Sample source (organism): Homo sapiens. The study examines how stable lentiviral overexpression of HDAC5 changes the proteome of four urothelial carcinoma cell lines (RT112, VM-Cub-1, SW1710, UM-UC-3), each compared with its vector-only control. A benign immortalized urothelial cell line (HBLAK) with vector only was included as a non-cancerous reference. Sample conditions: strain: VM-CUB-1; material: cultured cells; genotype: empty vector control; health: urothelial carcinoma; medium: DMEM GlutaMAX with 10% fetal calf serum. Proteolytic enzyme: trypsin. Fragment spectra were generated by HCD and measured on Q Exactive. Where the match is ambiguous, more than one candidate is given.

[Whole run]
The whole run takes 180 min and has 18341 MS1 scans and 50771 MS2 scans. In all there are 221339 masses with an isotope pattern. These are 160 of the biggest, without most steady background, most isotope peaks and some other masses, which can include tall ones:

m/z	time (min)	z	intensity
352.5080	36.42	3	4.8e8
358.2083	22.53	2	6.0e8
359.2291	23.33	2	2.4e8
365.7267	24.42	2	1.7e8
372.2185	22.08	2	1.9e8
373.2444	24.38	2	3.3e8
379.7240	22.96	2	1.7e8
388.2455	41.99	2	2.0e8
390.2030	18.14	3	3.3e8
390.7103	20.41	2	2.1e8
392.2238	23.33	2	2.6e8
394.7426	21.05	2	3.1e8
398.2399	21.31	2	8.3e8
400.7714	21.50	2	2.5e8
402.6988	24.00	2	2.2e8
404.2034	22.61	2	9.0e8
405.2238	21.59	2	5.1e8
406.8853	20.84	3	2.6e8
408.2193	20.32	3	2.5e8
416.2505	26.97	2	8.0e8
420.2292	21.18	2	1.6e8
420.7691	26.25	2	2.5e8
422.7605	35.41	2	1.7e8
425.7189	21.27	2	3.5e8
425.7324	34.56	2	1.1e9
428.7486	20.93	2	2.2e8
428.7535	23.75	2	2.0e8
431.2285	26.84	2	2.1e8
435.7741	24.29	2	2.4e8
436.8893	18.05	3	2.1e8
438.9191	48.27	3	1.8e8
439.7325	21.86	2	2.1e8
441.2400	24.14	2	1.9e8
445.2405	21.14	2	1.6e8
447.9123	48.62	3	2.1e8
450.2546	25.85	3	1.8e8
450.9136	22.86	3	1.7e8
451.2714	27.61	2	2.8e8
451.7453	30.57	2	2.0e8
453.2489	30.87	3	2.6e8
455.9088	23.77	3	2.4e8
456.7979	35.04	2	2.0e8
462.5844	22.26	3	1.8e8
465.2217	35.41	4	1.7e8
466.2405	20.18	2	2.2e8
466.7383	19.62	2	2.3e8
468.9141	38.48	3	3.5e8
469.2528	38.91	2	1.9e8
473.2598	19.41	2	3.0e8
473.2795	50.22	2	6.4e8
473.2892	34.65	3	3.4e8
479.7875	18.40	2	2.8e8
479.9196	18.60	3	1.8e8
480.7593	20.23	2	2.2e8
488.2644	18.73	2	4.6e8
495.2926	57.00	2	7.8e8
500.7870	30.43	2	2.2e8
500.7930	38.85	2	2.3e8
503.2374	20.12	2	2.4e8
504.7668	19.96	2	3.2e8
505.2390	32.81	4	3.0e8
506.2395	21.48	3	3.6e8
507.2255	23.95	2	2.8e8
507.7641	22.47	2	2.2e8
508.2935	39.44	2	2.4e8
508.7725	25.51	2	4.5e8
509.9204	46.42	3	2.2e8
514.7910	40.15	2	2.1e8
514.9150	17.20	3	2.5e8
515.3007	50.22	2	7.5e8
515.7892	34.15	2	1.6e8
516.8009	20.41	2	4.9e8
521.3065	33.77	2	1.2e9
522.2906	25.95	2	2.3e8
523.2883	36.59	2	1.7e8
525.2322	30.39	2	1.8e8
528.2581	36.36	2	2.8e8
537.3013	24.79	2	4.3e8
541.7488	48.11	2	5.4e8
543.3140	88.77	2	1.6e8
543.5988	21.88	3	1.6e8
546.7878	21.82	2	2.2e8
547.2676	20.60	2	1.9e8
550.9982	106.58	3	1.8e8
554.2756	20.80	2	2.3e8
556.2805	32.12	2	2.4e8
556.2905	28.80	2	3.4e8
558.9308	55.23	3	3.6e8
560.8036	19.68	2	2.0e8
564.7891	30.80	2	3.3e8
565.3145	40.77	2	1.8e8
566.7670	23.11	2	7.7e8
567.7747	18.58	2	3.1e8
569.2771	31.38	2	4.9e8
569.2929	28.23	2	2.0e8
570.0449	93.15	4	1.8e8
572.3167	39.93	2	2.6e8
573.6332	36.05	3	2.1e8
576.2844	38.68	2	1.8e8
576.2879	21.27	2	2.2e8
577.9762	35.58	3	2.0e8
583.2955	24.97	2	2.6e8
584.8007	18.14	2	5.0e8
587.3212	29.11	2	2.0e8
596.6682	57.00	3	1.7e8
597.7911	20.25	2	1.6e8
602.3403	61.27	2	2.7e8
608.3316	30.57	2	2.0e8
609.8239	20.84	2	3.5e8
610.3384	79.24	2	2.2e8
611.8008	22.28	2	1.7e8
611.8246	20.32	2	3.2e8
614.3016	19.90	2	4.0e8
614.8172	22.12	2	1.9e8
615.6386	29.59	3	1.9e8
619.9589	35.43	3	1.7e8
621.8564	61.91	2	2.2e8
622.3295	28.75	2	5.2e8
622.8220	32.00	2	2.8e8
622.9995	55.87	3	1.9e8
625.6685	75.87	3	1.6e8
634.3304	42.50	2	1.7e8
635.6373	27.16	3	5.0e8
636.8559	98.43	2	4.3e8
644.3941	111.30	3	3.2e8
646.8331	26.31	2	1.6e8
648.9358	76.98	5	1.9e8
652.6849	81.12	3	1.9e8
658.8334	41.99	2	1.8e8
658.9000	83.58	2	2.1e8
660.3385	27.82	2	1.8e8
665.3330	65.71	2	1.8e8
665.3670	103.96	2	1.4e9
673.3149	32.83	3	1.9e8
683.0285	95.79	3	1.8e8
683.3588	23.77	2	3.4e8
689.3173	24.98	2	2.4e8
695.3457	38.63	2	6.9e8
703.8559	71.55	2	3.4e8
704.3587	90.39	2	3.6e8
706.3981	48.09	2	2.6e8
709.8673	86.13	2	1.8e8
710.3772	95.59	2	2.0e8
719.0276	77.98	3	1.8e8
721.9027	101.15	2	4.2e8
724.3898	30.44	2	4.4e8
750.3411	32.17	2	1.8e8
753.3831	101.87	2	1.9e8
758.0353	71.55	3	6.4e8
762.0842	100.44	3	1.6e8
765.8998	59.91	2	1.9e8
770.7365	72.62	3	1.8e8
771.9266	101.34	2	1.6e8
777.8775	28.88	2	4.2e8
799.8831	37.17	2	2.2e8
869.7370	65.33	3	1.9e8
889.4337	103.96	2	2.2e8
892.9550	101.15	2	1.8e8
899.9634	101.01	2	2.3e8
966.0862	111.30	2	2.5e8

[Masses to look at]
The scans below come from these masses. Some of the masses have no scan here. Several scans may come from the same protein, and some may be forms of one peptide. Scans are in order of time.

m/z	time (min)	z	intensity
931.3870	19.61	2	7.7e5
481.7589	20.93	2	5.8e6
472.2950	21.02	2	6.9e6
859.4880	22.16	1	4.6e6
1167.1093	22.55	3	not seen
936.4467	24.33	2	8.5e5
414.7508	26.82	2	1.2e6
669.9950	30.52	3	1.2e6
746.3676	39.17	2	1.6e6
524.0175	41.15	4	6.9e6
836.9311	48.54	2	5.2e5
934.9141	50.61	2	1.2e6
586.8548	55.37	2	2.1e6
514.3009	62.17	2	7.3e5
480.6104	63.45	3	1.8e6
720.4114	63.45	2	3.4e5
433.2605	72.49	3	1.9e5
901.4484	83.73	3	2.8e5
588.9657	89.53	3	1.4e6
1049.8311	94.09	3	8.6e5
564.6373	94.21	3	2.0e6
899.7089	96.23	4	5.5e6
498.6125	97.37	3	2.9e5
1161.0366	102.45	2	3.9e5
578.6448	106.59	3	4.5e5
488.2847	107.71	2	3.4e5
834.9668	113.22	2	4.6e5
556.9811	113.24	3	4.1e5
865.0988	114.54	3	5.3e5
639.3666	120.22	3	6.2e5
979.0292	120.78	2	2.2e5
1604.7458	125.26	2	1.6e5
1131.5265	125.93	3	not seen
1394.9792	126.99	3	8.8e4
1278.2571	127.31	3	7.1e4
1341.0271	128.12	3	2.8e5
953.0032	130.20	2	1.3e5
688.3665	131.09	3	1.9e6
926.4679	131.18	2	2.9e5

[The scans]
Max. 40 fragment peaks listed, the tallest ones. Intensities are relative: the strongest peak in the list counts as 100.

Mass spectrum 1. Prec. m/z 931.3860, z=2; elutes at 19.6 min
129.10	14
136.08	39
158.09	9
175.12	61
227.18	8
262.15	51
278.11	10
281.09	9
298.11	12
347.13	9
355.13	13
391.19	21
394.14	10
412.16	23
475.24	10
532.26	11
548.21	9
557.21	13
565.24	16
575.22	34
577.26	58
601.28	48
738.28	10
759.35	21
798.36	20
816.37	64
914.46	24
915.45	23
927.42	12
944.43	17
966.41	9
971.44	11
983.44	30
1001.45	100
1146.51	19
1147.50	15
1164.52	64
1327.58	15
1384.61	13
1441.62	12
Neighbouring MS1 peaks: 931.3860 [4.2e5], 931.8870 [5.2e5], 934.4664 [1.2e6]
Ions assigned: nothing assigned
Peptide: none found

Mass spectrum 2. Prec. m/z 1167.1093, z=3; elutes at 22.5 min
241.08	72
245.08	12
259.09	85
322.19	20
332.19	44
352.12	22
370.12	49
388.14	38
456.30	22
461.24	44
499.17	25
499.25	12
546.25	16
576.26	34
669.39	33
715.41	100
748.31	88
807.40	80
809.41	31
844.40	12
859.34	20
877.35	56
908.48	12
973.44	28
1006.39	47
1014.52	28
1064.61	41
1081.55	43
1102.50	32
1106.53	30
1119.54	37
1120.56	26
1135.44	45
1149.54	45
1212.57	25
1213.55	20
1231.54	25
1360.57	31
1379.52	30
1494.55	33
Ions assigned: 332.19 = y3 | 370.12 = int EEE-18 | 388.14 = int EEE | 461.24 = y4 | 576.26 = y5 | 748.31 = y7 | 844.40 = b7 | 859.34 = y8-18 | 877.35 = y8 | 973.44 = b8 | 1006.39 = y9 | 1102.50 = b9 | 1135.44 = y10 | 1231.54 = b10 | 1360.57 = b11 | 1379.52 = y12 | 1494.55 = y13
Peptide: NLKTEEEEEEEEEEEEDDEEEEGDDEGQK 0.99

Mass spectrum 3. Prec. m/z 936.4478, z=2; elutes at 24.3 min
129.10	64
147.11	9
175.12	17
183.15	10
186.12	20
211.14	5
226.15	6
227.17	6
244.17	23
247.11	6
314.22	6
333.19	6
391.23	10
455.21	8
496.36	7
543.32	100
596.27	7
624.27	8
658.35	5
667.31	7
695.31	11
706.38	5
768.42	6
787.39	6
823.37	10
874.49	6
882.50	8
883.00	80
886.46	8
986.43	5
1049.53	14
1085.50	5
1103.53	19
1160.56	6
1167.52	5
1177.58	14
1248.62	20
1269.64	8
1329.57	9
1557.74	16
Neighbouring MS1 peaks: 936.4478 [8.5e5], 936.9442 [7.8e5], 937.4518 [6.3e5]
Ions assigned: 175.12 = y1 | 183.15 = int PI-28 | 211.14 = int PI | 333.19 = y3 | 455.21 = int EDPI | 543.32 = y5 | 596.27 = a6 | 624.27 = b6 | 658.35 = y6 | 667.31 = a7 | 695.31 = b7 | 787.39 = y7 | 823.37 = b8 | 886.46 = y8 | 986.43 = b9 | 1049.53 = y9 | 1085.50 = b10 | 1160.56 = y10-17 | 1177.58 = y10 | 1248.62 = y11 | 1329.57 = b12
Peptide: VEGNSHAQYVEDPITGR 0.99

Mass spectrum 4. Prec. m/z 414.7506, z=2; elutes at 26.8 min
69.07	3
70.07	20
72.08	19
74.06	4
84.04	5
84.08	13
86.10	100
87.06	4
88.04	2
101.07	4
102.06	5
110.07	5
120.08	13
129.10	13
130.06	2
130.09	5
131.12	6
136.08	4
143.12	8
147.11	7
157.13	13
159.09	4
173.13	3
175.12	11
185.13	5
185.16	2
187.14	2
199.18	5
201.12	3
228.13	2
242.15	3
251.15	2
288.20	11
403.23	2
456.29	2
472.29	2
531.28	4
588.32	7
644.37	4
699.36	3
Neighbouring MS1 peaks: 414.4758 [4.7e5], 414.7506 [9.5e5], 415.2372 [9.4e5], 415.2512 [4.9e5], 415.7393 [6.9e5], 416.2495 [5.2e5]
Ions assigned: 84.04 = immonium Q-17 | 86.10 = immonium L/I | 88.04 = immonium D | 101.07 = immonium Q | 157.13 = a2 | 175.12 = y1 | 185.13 = b2 | 242.15 = int IQ | 288.20 = y2 | 403.23 = y3 | 531.28 = y4 | 644.37 = y5
Peptide: ALIQDIR 0.30; alternatively AILQDLR 0.30; alternatively ALLQDLR 0.30; alternatively ALLQVER 0.10

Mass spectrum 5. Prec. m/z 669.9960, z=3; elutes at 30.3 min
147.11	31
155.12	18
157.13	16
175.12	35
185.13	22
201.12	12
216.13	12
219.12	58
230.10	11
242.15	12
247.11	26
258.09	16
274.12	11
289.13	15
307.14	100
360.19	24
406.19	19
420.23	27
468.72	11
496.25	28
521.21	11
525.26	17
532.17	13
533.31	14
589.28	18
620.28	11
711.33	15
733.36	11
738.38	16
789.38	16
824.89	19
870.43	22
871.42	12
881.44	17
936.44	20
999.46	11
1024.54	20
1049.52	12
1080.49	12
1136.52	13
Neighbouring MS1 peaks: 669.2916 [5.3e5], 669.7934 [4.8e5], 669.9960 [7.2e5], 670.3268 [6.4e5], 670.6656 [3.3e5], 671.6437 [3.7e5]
Ions assigned: 157.13 = int LA-28 | 175.12 = y1 | 185.13 = int LA | 219.12 = a2 | 242.15 = int LAG | 247.11 = b2 | 360.19 = b3 | 406.19 = y3 | 496.25 = b10-18(2+) | 521.21 = y4 | 620.28 = y5 | 711.33 = y12(2+) | 733.36 = y6 | 789.38 = y14(2+) | 824.89 = y15(2+) | 870.43 = y7 | 881.44 = y16(2+) | 999.46 = y8 | 1136.52 = y9
Peptide: M[Oxidation]VLAGVGVEHEHLVDC[Carbamidomethyl]AR 0.99
Likely interfering peptide: C[Carbamidomethyl]PC[Carbamidomethyl]NC[Carbamidomethyl]LLIC[Carbamidomethyl]K, charge 2, m/z 669.29; its peaks: 147.11 = y1 | 258.09 = b2 | 307.14 = y2 | 420.23 = y3 | 532.17 = b4 | 533.31 = y4 | 1080.49 = y8

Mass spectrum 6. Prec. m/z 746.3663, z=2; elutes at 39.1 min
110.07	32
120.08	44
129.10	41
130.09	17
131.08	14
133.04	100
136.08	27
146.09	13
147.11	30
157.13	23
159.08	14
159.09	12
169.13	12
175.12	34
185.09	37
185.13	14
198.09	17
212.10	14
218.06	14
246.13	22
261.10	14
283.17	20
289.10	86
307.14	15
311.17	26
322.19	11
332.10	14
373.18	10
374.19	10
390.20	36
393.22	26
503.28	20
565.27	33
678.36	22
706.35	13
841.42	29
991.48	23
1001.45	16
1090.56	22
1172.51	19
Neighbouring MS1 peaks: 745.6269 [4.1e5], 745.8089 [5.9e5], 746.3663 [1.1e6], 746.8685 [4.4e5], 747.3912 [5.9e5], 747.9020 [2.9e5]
Ions assigned: 129.10 = y1-18 | 130.09 = y1-17 | 133.04 = immonium C(cam) | 147.11 = y1 | 261.10 = a3 | 289.10 = b3 | 390.20 = y3 | 503.28 = y4 | 991.48 = y8 | 1090.56 = y9
Peptide: AGC[Carbamidomethyl]IVC[Carbamidomethyl]NTLINEK 0.99

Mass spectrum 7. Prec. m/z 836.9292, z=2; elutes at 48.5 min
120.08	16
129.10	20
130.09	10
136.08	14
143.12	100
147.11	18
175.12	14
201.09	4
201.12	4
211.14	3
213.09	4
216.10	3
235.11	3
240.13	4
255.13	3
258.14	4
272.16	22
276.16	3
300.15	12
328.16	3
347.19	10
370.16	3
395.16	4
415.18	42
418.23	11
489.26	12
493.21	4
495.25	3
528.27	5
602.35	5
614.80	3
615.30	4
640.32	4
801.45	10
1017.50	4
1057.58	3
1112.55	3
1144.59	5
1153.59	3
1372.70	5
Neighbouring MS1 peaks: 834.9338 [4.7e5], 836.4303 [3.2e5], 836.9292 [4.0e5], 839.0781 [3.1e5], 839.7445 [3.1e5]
Ions assigned: 129.10 = y1-18 | 130.09 = y1-17 | 143.12 = a1 | 147.11 = y1 | 201.09 = int EA | 201.12 = int LS | 216.10 = int SQ | 258.14 = y2-18 | 272.16 = a2 | 276.16 = y2 | 300.15 = b2 | 347.19 = y3 | 415.18 = b3 | 418.23 = y4 | 489.26 = y5 | 528.27 = b4 | 602.35 = y6 | 615.30 = b5 | 801.45 = y8
Peptide: [Carbamidomethyl]-IEDLSQEAQLAAAEK 0.40; alternatively other 0.60

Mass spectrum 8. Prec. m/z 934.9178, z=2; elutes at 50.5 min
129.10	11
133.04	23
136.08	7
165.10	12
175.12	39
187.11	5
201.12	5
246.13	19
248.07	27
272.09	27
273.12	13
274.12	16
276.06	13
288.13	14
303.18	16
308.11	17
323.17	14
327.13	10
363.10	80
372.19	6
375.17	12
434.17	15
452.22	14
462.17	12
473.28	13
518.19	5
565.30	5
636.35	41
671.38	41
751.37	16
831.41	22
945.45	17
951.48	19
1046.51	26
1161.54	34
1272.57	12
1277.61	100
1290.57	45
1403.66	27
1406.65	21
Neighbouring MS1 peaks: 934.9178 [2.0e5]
Ions assigned: 133.04 = immonium C(cam) | 175.12 = y1 | 288.13 = b3-18 | 303.18 = y2 | 473.28 = y4 | 518.19 = int C[Carbamidomethyl]LED | 671.38 = y6 | 831.41 = y7 | 945.45 = y8 | 1046.51 = y9 | 1161.54 = y10 | 1272.57 = y11-18 | 1290.57 = y11 | 1403.66 = y12
Peptide: ASFC[Carbamidomethyl]LEDTNC[Carbamidomethyl]PTGLQR 0.99

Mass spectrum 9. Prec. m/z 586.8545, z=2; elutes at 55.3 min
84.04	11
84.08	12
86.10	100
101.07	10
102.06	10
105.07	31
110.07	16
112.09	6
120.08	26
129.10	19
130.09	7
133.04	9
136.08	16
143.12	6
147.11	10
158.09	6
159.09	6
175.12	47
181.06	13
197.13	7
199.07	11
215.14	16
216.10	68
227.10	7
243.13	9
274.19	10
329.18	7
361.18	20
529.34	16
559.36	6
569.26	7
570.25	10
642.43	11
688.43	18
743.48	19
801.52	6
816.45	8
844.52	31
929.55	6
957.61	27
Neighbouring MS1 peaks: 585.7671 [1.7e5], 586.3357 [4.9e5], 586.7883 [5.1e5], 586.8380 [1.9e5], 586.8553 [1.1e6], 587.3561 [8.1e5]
Ions assigned: 84.04 = immonium Q-17 | 86.10 = immonium L/I | 101.07 = immonium Q | 112.09 = immonium R-17 | 158.09 = y1-17 | 175.12 = y1 | 197.13 = int LT-18 | 199.07 = b2-17 | 215.14 = int LT | 216.10 = b2 | 329.18 = b3 | 529.34 = y5 | 642.43 = y6 | 743.48 = y7 | 844.52 = y8 | 957.61 = y9
Peptide: SQLTTIVLAAR 0.99

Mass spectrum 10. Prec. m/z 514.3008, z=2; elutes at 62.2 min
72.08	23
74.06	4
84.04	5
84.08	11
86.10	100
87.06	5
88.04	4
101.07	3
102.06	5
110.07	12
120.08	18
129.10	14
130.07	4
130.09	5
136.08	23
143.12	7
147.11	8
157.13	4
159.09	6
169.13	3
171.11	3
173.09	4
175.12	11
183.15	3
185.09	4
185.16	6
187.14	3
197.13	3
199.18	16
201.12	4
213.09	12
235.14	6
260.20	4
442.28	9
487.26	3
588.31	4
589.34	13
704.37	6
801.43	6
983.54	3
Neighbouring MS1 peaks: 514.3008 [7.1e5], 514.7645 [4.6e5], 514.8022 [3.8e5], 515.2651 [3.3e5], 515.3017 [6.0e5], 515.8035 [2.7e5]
Ions assigned: 72.08 = immonium V | 86.10 = immonium L/I | 88.04 = immonium D | 120.08 = immonium F | 143.12 = int VA-28 | 169.13 = int PV-28 | 171.11 = int VA | 175.12 = y1 | 185.09 = int PD-28 | 197.13 = int PV | 199.18 = a2 | 213.09 = int PD | 442.28 = y4 | 589.34 = y5 | 704.37 = y6 | 801.43 = y7
Peptide: LIPDFPVAR 0.99

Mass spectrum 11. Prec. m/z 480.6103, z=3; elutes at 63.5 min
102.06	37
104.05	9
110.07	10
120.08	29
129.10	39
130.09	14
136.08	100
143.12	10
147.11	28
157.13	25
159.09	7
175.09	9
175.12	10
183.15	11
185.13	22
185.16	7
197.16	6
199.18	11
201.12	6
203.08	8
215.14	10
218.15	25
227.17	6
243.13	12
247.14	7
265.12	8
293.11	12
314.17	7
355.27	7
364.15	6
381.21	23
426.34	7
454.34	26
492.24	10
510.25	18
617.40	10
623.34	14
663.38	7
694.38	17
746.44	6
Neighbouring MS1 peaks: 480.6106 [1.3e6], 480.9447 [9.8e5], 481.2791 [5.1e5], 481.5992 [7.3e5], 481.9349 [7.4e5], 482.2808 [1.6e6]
Ions assigned: 102.06 = immonium E | 129.10 = y1-18 | 130.09 = y1-17 | 136.08 = immonium Y | 147.11 = y1 | 157.13 = int AL-28 | 185.13 = int AL | 199.18 = int LL-28 | 201.12 = y2-17 | 215.14 = int LE-28 | 218.15 = y2 | 227.17 = int LL | 243.13 = int LE | 265.12 = int YE-28 | 293.11 = int YE | 314.17 = int EAL | 355.27 = b3 | 364.15 = int YEA | 381.21 = y3 | 426.34 = a4 | 454.34 = b4 | 492.24 = y4-18 | 510.25 = y4 | 617.40 = b5 | 623.34 = y5 | 694.38 = y6 | 746.44 = b6
Peptide: KLLVYEALEYAK 0.99

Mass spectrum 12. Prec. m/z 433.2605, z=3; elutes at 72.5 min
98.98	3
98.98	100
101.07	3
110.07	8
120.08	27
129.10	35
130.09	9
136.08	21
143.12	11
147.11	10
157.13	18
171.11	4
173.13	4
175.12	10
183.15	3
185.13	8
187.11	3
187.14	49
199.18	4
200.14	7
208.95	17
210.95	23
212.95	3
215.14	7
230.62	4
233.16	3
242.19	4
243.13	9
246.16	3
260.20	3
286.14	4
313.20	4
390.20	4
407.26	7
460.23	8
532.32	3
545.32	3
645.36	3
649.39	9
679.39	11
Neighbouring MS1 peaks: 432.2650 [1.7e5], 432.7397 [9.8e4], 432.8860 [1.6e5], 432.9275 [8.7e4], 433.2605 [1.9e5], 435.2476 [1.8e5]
Ions assigned: 129.10 = y1-18 | 130.09 = y1-17 | 147.11 = y1 | 187.14 = y3(2+) | 242.19 = y2-18 | 260.20 = y2 | 407.26 = y8(2+)
Peptide: KPEEIRGGGLLK with an M+1 precursor 0.70; alternatively VAIAENLLDVIK 0.05; alternatively other 0.25
The fragments do not clearly separate these candidates.

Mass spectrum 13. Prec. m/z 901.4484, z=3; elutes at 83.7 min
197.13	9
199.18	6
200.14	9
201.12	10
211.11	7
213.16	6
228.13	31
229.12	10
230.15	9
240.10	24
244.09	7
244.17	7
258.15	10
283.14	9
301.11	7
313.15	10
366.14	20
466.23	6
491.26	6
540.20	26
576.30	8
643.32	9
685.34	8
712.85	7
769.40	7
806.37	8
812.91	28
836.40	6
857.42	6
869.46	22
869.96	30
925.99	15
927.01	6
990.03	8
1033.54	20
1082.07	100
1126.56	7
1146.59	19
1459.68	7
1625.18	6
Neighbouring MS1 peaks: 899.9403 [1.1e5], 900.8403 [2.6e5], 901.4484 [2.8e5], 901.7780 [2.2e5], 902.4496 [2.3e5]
Ions assigned: 197.13 = int VP | 201.12 = int LS | 240.10 = b2 | 244.09 = int NE | 301.11 = int GNE | 313.15 = int PSQ | 540.20 = b5 | 576.30 = y9(2+) | 712.85 = y12(2+) | 769.40 = y13(2+) | 812.91 = y14(2+) | 869.46 = y15(2+) | 869.96 = y15(2+) iso1 | 925.99 = y16(2+) | 990.03 = y17(2+) | 1033.54 = y18(2+) | 1082.07 = y19(2+) | 1146.59 = y20(2+)
Peptide: [Gln->pyro-Glu]-QQGNEPSQILSLTGDRVPLHC[Carbamidomethyl]VDR 0.90

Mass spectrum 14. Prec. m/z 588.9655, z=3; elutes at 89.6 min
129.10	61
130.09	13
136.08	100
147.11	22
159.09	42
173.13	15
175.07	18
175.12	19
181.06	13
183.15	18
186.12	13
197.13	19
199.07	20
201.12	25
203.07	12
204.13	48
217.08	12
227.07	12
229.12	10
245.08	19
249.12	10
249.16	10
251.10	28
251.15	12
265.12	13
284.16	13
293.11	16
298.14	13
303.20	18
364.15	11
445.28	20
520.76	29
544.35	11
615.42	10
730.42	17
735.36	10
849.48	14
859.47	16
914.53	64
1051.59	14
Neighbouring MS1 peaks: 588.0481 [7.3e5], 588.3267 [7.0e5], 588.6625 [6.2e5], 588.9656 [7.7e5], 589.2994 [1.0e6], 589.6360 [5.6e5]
Ions assigned: 129.10 = y1-18 | 130.09 = y1-17 | 136.08 = immonium Y | 147.11 = y1 | 159.09 = immonium W | 186.12 = y2-18 | 204.13 = y2 | 217.08 = a2 | 227.07 = b2-18 | 245.08 = b2 | 303.20 = y3 | 364.15 = int YEA | 445.28 = y5 | 544.35 = y6 | 730.42 = y7
Peptide: EDLYEAADKWVAAVGK 0.90

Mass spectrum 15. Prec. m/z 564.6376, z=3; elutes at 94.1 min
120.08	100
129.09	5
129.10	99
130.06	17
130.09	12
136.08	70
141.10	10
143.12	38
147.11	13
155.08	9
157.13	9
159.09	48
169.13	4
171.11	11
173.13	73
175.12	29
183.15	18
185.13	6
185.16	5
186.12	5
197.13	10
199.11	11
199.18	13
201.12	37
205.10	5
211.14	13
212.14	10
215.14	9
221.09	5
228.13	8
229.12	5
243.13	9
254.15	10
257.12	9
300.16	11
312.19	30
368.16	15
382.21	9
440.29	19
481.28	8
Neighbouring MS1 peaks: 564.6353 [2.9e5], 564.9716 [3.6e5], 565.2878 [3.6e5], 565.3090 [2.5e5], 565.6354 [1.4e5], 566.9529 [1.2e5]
Ions assigned: nothing assigned
Peptide: none found

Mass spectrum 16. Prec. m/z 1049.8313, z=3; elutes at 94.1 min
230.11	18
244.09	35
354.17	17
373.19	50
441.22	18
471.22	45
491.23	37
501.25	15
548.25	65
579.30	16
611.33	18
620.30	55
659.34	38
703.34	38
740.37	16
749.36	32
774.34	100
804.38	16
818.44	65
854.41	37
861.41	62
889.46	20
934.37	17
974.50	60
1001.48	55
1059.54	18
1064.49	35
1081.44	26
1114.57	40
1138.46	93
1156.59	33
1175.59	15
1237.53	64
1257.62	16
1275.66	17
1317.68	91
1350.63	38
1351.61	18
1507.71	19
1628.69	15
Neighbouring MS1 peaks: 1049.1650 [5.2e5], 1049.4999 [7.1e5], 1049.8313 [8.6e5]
Ions assigned: 441.22 = b4 | 501.25 = b9(2+) | 611.33 = b6 | 740.37 = b7 | 854.41 = b8 | 1001.48 = b9 | 1114.57 = b10
Peptide: GVFHGIENFIN[Deamidated]EASYM[Oxidation]SILGMTPGFRDK 0.35; alternatively GVFHGIENFINEASYMSILGM[Oxidation]TPGFRDK with an M+1 precursor 0.15; alternatively GVFHGIENFINEASYM[Oxidation]SILGMTPGFRDK with an M+1 precursor 0.10; alternatively other 0.40

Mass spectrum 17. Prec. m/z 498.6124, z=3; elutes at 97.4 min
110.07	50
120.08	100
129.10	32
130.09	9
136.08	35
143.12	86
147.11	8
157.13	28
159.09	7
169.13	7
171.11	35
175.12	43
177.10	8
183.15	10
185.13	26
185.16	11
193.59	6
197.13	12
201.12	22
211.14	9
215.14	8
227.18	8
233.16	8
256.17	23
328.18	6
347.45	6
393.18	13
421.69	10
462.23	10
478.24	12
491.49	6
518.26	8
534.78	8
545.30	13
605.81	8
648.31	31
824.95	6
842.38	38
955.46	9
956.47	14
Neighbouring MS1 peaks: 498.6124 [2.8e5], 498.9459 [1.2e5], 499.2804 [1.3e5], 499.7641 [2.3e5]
Ions assigned: 110.07 = immonium H | 143.12 = a2 | 157.13 = int LA-28 | 159.09 = immonium W | 171.11 = b2 | 175.12 = y1 | 185.13 = int LA | 227.18 = int LL | 256.17 = int LAA | 393.18 = y6(2+) | 421.69 = y7(2+) | 462.23 = y4 | 478.24 = y8(2+) | 534.78 = y9(2+) | 605.81 = y11(2+) | 648.31 = y5 | 842.38 = y7 | 955.46 = y8
Peptide: GLLAALLGHWEASR 0.99

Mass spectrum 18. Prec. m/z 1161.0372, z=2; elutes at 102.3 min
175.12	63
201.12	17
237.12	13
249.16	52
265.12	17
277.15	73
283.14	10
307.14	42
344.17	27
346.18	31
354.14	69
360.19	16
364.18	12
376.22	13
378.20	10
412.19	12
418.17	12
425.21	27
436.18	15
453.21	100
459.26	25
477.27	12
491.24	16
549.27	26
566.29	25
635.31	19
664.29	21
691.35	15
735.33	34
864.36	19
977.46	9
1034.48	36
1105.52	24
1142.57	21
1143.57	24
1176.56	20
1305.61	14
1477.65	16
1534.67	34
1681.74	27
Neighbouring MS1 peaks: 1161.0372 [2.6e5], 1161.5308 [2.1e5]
Ions assigned: 201.12 = int VT | 237.12 = int TY-28 | 249.16 = a2 | 265.12 = int TY | 277.15 = b2 | 307.14 = y2 | 346.18 = int YVT-18 | 364.18 = int YVT | 376.22 = b3 | 412.19 = int TYF | 418.17 = y3-18 | 436.18 = y3 | 459.26 = b4-18 | 477.27 = b4 | 549.27 = y4 | 664.29 = y5 | 735.33 = y6 | 977.46 = y8 | 1034.48 = y9 | 1105.52 = y10 | 1176.56 = y11 | 1305.61 = y12 | 1477.65 = y14 | 1534.67 = y15 | 1681.74 = y16
Peptide: LYVTYFGGDEAAGLEADLEC[Carbamidomethyl]K 0.99

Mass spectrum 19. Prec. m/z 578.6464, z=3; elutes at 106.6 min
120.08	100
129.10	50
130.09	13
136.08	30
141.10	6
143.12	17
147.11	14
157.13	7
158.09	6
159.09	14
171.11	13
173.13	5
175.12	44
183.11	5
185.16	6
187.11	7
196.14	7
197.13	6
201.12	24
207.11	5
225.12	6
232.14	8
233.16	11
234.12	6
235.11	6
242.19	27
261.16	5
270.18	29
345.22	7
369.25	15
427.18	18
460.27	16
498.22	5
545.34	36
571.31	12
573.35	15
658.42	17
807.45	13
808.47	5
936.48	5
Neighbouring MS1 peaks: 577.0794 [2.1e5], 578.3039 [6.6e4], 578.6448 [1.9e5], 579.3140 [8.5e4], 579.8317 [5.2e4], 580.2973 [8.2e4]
Ions assigned: 120.08 = immonium F | 129.10 = a1 | 158.09 = y1-17 | 159.09 = immonium W | 175.12 = y1 | 187.11 = int VS | 207.11 = int SF-28 | 233.16 = int FI-28 | 235.11 = int SF | 242.19 = a2 | 261.16 = int FI | 270.18 = b2 | 369.25 = b3 | 460.27 = y3 | 571.31 = b5 | 573.35 = y4 | 807.45 = y6 | 936.48 = y7
Peptide: [Carbamidomethyl]-VIVSDVQESFIWVR 0.75; alternatively other 0.25

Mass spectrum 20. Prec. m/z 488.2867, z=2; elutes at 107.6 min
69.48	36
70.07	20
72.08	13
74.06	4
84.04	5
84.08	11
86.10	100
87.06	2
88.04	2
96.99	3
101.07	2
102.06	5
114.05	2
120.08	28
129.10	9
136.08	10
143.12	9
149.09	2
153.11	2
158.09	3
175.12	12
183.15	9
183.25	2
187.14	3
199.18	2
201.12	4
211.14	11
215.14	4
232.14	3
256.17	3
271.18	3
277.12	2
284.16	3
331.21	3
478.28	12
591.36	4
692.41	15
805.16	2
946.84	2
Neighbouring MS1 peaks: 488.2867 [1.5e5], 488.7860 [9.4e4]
Ions assigned: 72.08 = immonium V | 74.06 = immonium T | 86.10 = immonium L/I | 114.05 = b1 | 120.08 = immonium F | 158.09 = y1-17 | 175.12 = y1 | 187.14 = int LT-28 | 215.14 = int LT | 232.14 = y2 | 256.17 = a3 | 284.16 = b3 | 331.21 = y3 | 478.28 = y4 | 591.36 = y5 | 692.41 = y6
Peptide: [Acetyl]-AGLTLFVGR 0.99

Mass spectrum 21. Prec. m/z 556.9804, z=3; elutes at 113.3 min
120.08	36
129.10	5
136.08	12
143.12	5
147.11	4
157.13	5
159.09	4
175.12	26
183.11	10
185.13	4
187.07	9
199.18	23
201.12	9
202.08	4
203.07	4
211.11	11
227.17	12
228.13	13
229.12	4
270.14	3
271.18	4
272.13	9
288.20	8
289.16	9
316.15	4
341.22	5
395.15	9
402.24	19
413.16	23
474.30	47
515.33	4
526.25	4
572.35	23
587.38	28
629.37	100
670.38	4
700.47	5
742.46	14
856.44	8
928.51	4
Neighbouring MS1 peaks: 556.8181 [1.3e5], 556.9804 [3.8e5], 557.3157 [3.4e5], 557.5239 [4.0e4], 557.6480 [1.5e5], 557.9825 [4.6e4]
Ions assigned: 157.13 = int LA-28 | 175.12 = y1 | 185.13 = int LA | 187.07 = int AD | 199.18 = a2 | 202.08 = int NS | 227.17 = b2 | 228.13 = int LN | 272.13 = y2-17 | 289.16 = y2 | 341.22 = b3 | 402.24 = y3 | 515.33 = y4 | 572.35 = y5 | 629.37 = y6 | 670.38 = b6 | 742.46 = y7 | 856.44 = b8
Peptide: LLNSELADALGGLLNR 0.99

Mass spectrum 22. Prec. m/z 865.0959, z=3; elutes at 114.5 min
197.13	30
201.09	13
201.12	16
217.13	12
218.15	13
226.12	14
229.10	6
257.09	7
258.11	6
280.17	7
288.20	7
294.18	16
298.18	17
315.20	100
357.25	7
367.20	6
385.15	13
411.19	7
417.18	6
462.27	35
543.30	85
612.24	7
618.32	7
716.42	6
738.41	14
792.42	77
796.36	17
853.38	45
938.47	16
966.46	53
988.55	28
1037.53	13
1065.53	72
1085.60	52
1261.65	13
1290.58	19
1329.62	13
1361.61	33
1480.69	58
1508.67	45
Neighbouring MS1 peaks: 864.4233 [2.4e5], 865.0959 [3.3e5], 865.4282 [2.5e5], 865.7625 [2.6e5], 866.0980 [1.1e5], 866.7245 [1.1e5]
Ions assigned: 229.10 = a2 | 257.09 = b2 | 294.18 = int PPV | 367.20 = y3 | 385.15 = b3 | 462.27 = y4-18 | 543.30 = y10(2+) | 612.24 = b6-18 | 792.42 = y7 | 988.55 = y9 | 1085.60 = y10 | 1290.58 = b11 | 1361.61 = b12 | 1480.69 = a13 | 1508.67 = b13
Peptide: C[Pyro-carbamidomethyl]LQSGTLFRDEAFPPVPQSLGYK 0.40; alternatively other 0.60

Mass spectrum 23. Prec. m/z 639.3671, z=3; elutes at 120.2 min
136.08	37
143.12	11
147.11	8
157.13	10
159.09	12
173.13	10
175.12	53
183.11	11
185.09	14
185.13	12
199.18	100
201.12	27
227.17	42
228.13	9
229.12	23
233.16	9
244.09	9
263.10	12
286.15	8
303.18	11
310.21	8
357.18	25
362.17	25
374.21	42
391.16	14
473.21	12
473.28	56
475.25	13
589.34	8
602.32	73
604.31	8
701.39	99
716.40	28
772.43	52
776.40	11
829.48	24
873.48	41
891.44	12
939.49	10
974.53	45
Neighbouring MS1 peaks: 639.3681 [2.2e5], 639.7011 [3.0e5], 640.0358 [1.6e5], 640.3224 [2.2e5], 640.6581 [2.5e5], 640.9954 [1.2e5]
Ions assigned: 175.12 = y1 | 199.18 = a2 | 201.12 = int VE-28 | 227.17 = b2 | 229.12 = int VE | 244.09 = int QD | 263.10 = int DF | 286.15 = y2-17 | 303.18 = y2 | 362.17 = int DFV | 374.21 = y3 | 391.16 = int QDF | 473.28 = y4 | 475.25 = int DFVL | 602.32 = y5 | 701.39 = y6 | 716.40 = b6 | 772.43 = y7 | 829.48 = b7 | 873.48 = y8 | 974.53 = y9
Peptide: LIQDFVLLTTAVEVAQR 0.99

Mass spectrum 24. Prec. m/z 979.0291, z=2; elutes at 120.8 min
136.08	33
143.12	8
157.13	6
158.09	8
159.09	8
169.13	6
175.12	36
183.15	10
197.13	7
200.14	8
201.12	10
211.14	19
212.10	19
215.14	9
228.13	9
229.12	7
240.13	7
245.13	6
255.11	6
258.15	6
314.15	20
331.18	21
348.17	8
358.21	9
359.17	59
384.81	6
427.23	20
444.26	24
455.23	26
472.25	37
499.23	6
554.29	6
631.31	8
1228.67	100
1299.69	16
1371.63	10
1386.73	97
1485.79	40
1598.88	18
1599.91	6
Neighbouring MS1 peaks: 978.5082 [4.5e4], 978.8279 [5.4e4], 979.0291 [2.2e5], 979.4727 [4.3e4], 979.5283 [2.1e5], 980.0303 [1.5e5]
Ions assigned: 158.09 = y1-17 | 159.09 = immonium W | 175.12 = y1 | 183.15 = int PL-28 | 197.13 = int TI-18 | 200.14 = int IN-28 | 201.12 = int LS | 211.14 = int PL | 212.10 = b2 | 215.14 = int TI | 228.13 = int IN | 240.13 = int VSA-18 | 245.13 = int PF | 258.15 = int VSA | 331.18 = a3 | 358.21 = int PFL | 359.17 = b3 | 444.26 = a4 | 472.25 = b4 | 1228.67 = y10 | 1386.73 = y12 | 1485.79 = y13 | 1598.88 = y14
Peptide: [Carbamidomethyl]-GPFLVSAPLSTIINWER 0.30; alternatively other 0.70

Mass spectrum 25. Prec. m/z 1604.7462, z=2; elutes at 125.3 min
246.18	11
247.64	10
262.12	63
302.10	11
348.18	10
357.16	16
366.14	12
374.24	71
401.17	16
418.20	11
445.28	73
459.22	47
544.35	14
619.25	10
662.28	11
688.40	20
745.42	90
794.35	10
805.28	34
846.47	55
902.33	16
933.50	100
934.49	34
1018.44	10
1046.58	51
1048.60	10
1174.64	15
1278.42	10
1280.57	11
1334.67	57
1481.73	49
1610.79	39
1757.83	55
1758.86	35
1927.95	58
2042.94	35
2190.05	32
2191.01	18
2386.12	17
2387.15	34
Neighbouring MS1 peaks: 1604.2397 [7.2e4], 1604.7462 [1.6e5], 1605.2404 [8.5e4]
Ions assigned: 246.18 = y2 | 262.12 = b2 | 302.10 = int GED | 357.16 = int C[Carbamidomethyl]PV | 374.24 = y4 | 401.17 = b4-17 | 445.28 = y5 | 459.22 = int PVFD | 544.35 = y6 | 662.28 = b6 | 688.40 = y8 | 745.42 = y9 | 805.28 = b7-17 | 846.47 = y10 | 902.33 = b8-17 | 933.50 = y11 | 1018.44 = b9 | 1046.58 = y12 | 1174.64 = y13 | 1334.67 = y14 | 1481.73 = y15 | 1610.79 = y16 | 1757.83 = y17 | 1927.95 = y19 | 2190.05 = y21
Peptide: FNVGEDC[Carbamidomethyl]PVFDGLFEFC[Carbamidomethyl]QLSTGGSVAGAVK with an M+1 precursor 0.99

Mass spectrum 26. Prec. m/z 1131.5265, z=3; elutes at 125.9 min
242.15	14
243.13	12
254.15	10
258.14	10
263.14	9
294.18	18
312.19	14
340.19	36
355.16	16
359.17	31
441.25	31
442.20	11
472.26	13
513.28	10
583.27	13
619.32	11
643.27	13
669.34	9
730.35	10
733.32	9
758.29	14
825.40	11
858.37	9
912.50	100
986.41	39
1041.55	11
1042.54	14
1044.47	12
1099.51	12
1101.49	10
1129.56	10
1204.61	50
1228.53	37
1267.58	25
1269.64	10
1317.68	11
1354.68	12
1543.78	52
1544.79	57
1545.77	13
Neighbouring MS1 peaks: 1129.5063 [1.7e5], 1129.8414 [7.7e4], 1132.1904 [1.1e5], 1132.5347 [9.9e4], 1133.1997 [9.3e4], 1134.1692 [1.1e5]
Ions assigned: 243.13 = int EI | 263.14 = int YV | 294.18 = y2 | 340.19 = int PEI | 355.16 = int PAAD | 359.17 = int PNF | 441.25 = y3 | 472.26 = int PNFI | 583.27 = int PAADVE | 619.32 = int PNFIF | 643.27 = b7 | 758.29 = b8 | 912.50 = y7 | 986.41 = b10 | 1041.55 = y8 | 1204.61 = y9 | 1228.53 = b12 | 1317.68 = y10 | 1543.78 = y12 | 1544.79 = y12 iso1
Peptide: [Carbamidomethyl]-GSDSPAADVEIEYVTEEPEIYEPNFIFFK 0.25; alternatively other 0.75

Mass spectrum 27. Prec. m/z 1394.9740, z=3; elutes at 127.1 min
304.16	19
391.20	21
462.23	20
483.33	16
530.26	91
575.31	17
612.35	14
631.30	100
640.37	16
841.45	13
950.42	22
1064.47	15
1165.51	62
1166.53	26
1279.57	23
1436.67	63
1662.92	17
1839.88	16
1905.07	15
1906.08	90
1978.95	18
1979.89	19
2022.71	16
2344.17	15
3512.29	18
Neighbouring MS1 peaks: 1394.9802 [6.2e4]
Ions assigned: 304.16 = y2 | 391.20 = b3 | 462.23 = b4 | 530.26 = y4 | 575.31 = b5 | 631.30 = y5 | 950.42 = y8 | 1064.47 = y9 | 1165.51 = y10 | 1166.53 = b10 | 1436.67 = y13
Peptide: VYQAIEEADFFAIDGEFSGISDGPSVSALTNGFDTPEER with an M+2 precursor 0.90

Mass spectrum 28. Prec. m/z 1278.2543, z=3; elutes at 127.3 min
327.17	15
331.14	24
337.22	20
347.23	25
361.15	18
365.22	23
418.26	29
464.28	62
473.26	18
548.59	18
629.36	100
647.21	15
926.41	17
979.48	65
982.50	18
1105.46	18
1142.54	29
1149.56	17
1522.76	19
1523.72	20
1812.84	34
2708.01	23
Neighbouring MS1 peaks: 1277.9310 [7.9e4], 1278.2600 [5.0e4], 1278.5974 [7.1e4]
Ions assigned: 331.14 = b3 | 347.23 = y3 | 361.15 = int SC[Carbamidomethyl]L | 418.26 = y4 | 629.36 = y6-17 | 979.48 = y9 | 1142.54 = y10 | 1149.56 = y20(2+) | 1812.84 = y15
Peptide: LGC[Carbamidomethyl]SSC[Carbamidomethyl]LDYFTTQGLTTIYQIEHYSMDDLASLK with an M+2 precursor 0.40; alternatively LGC[Carbamidomethyl]SSC[Carbamidomethyl]LDYFTTQ[Deamidated]GLTTIYQIEHYSMDDLASLK with an M+1 precursor 0.20; alternatively other 0.40
Deamidation and a 13C precursor both add about 1 Da.

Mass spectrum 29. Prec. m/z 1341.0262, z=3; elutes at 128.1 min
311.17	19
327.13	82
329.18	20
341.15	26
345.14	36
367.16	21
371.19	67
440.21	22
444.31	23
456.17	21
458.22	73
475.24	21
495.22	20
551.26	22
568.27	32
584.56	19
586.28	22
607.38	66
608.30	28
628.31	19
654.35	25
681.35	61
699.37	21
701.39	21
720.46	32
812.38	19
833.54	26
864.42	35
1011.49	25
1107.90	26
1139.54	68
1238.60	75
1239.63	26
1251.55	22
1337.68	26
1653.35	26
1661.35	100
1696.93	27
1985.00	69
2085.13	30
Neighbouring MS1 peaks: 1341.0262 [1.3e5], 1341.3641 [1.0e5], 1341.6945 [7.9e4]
Ions assigned: 327.13 = int QES-18 | 329.18 = int SQL | 341.15 = int PDQ | 345.14 = int QES | 367.16 = int PGPD | 371.19 = b3 | 440.21 = b4-18 | 444.31 = y4 | 458.22 = b4 | 495.22 = int PGPDQ | 568.27 = b5-18 | 586.28 = b5 | 607.38 = y5 | 608.30 = int PGPDQL | 699.37 = b6 | 720.46 = y6 | 833.54 = y7 | 1661.35 = y28(2+)
Peptide: LQESQLPGPDQLQQFQVVC[Carbamidomethyl]ETEEDKFLLLYALLK with an M+1 precursor 0.90

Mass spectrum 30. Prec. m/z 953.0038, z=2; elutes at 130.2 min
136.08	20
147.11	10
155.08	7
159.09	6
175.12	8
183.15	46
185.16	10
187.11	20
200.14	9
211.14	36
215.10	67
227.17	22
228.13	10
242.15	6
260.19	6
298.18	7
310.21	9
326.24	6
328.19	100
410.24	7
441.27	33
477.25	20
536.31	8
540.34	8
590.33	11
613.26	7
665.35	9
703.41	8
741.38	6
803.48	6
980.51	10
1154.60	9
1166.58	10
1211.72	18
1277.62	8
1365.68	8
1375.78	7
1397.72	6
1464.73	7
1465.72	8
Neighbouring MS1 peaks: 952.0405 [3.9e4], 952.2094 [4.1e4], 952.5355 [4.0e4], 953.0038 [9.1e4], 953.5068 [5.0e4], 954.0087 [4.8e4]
Ions assigned: 147.11 = y1 | 187.11 = a2 | 215.10 = b2 | 227.17 = int LL | 260.19 = y2 | 328.19 = b3 | 441.27 = b4 | 536.31 = y4 | 540.34 = b5 | 665.35 = y5 | 980.51 = y8 | 1166.58 = y10 | 1277.62 = y11-17 | 1464.73 = y13 | 1465.72 = y13 iso1
Peptide: DVLLVAQGEMALEEFLK 0.99

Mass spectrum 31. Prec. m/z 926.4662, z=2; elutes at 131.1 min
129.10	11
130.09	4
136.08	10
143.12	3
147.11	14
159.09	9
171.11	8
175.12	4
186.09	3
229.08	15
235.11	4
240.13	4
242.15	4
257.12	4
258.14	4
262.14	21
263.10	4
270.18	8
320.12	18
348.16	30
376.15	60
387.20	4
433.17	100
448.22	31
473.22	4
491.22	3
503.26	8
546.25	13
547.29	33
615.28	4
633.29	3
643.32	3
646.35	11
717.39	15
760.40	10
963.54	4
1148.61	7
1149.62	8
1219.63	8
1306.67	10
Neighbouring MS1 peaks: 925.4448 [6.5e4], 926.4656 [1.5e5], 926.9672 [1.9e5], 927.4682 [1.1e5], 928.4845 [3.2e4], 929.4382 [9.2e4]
Ions assigned: 129.10 = y1-18 | 130.09 = y1-17 | 143.12 = int GI-28 | 147.11 = y1 | 159.09 = immonium W | 171.11 = int GI | 186.09 = int GQ | 229.08 = b2 | 235.11 = int DF-28 | 240.13 = int GIS-18 | 257.12 = int AGQ | 258.14 = int GIS | 262.14 = y2 | 263.10 = int DF | 270.18 = int VAV | 320.12 = int DFG | 348.16 = a3 | 376.15 = b3 | 433.17 = b4 | 448.22 = y3 | 546.25 = b5 | 547.29 = y4 | 615.28 = b6-18 | 633.29 = b6 | 646.35 = y5 | 717.39 = y6 | 963.54 = y8 | 1148.61 = y10 | 1149.62 = y10 iso1 | 1219.63 = y11 | 1306.67 = y12
Peptide: [Acetyl]-ADFGISAGQFVAVVWDK 0.99

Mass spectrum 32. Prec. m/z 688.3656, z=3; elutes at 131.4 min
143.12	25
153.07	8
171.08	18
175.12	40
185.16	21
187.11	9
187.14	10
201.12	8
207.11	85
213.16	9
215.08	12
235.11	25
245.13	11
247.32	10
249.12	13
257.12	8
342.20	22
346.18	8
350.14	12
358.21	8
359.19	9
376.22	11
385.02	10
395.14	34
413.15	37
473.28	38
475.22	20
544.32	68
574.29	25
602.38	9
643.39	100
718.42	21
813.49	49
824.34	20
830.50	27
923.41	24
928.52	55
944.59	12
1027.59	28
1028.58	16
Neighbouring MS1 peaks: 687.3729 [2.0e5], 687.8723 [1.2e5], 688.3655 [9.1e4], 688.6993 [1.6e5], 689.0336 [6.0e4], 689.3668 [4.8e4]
Ions assigned: 175.12 = y1 | 185.16 = int VI-28 | 207.11 = a2 | 213.16 = int VI | 235.11 = b2 | 245.13 = int PF | 249.12 = int FT | 257.12 = int ANA | 342.20 = int EVI | 346.18 = int PFT | 350.14 = b3 | 473.28 = y4 | 475.22 = int PFTE | 544.32 = y5 | 574.29 = int PFTEV | 643.39 = y6 | 813.49 = y8 | 824.34 = b7 | 923.41 = b8 | 928.52 = y9 | 1027.59 = y10
Peptide: SFDPFTEVIVDGIVANALR 0.99

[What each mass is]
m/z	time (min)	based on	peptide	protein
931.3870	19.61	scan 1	no label	-
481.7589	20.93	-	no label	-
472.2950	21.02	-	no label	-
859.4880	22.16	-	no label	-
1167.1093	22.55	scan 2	NLKTEEEEEEEEEEEEDDEEEEGDDEGQK	ACIN1
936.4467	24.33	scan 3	VEGNSHAQYVEDPITGR	TP63
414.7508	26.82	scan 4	ALIQDIR (I or L uncertain)	VRK3 (or a close relative)
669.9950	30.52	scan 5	M[Oxidation]VLAGVGVEHEHLVDC[Carbamidomethyl]AR	PMPCA
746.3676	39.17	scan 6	AGC[Carbamidomethyl]IVC[Carbamidomethyl]NTLINEK	LGALS8
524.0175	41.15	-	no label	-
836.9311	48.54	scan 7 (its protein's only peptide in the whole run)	[Carbamidomethyl]-IEDLSQEAQLAAAEK (only a guess)	NACA4P, if the peptide is right (rests on one peptide)
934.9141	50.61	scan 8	ASFC[Carbamidomethyl]LEDTNC[Carbamidomethyl]PTGLQR	LOXL4
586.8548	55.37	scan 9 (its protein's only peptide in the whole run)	SQLTTIVLAAR	TMEM165 (rests on one peptide)
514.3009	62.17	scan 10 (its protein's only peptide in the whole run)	LIPDFPVAR	WRNIP1 (rests on one peptide)
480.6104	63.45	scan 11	KLLVYEALEYAK	RMDN1
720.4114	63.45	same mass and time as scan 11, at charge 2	KLLVYEALEYAK	RMDN1
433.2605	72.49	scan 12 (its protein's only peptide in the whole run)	KPEEIRGGGLLK with an M+1 precursor (uncertain)	TENT5D, if the peptide is right (rests on one peptide)
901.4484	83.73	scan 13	[Gln->pyro-Glu]-QQGNEPSQILSLTGDRVPLHC[Carbamidomethyl]VDR	NUP43
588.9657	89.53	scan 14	EDLYEAADKWVAAVGK	PTGES2
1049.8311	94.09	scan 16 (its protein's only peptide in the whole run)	GVFHGIENFIN[Deamidated]EASYM[Oxidation]SILGMTPGFRDK (only a guess)	GLUD2, if the peptide is right (rests on one peptide)
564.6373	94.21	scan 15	no label	-
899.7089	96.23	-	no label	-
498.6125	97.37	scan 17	GLLAALLGHWEASR	INTS5
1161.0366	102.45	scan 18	LYVTYFGGDEAAGLEADLEC[Carbamidomethyl]K	AARS1
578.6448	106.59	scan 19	[Carbamidomethyl]-VIVSDVQESFIWVR (uncertain)	SF3B3, if the peptide is right
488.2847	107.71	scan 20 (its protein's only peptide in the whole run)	[Acetyl]-AGLTLFVGR	RBM28 (rests on one peptide)
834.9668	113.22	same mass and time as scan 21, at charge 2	LLNSELADALGGLLNR	MARS2
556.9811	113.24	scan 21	LLNSELADALGGLLNR	MARS2
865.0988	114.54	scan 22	C[Pyro-carbamidomethyl]LQSGTLFRDEAFPPVPQSLGYK (only a guess)	CAPN1, if the peptide is right
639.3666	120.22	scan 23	LIQDFVLLTTAVEVAQR	SH3BP4
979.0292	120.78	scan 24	[Carbamidomethyl]-GPFLVSAPLSTIINWER (only a guess)	CHD4 (or a close relative), if the peptide is right
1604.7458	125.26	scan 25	FNVGEDC[Carbamidomethyl]PVFDGLFEFC[Carbamidomethyl]QLSTGGSVAGAVK with an M+1 precursor	HDAC2
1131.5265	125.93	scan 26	[Carbamidomethyl]-GSDSPAADVEIEYVTEEPEIYEPNFIFFK (only a guess)	SF3B2, if the peptide is right
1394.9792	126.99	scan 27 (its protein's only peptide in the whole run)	VYQAIEEADFFAIDGEFSGISDGPSVSALTNGFDTPEER with an M+2 precursor	PARN (rests on one peptide)
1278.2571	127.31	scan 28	LGC[Carbamidomethyl]SSC[Carbamidomethyl]LDYFTTQGLTTIYQIEHYSMDDLASLK with an M+2 precursor (only a guess)	TP63, if the peptide is right
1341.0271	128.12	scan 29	LQESQLPGPDQLQQFQVVC[Carbamidomethyl]ETEEDKFLLLYALLK with an M+1 precursor	DDX56
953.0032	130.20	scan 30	DVLLVAQGEMALEEFLK	DYNC1H1
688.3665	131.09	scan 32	SFDPFTEVIVDGIVANALR	PLCB3
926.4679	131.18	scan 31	[Acetyl]-ADFGISAGQFVAVVWDK	CIAPIN1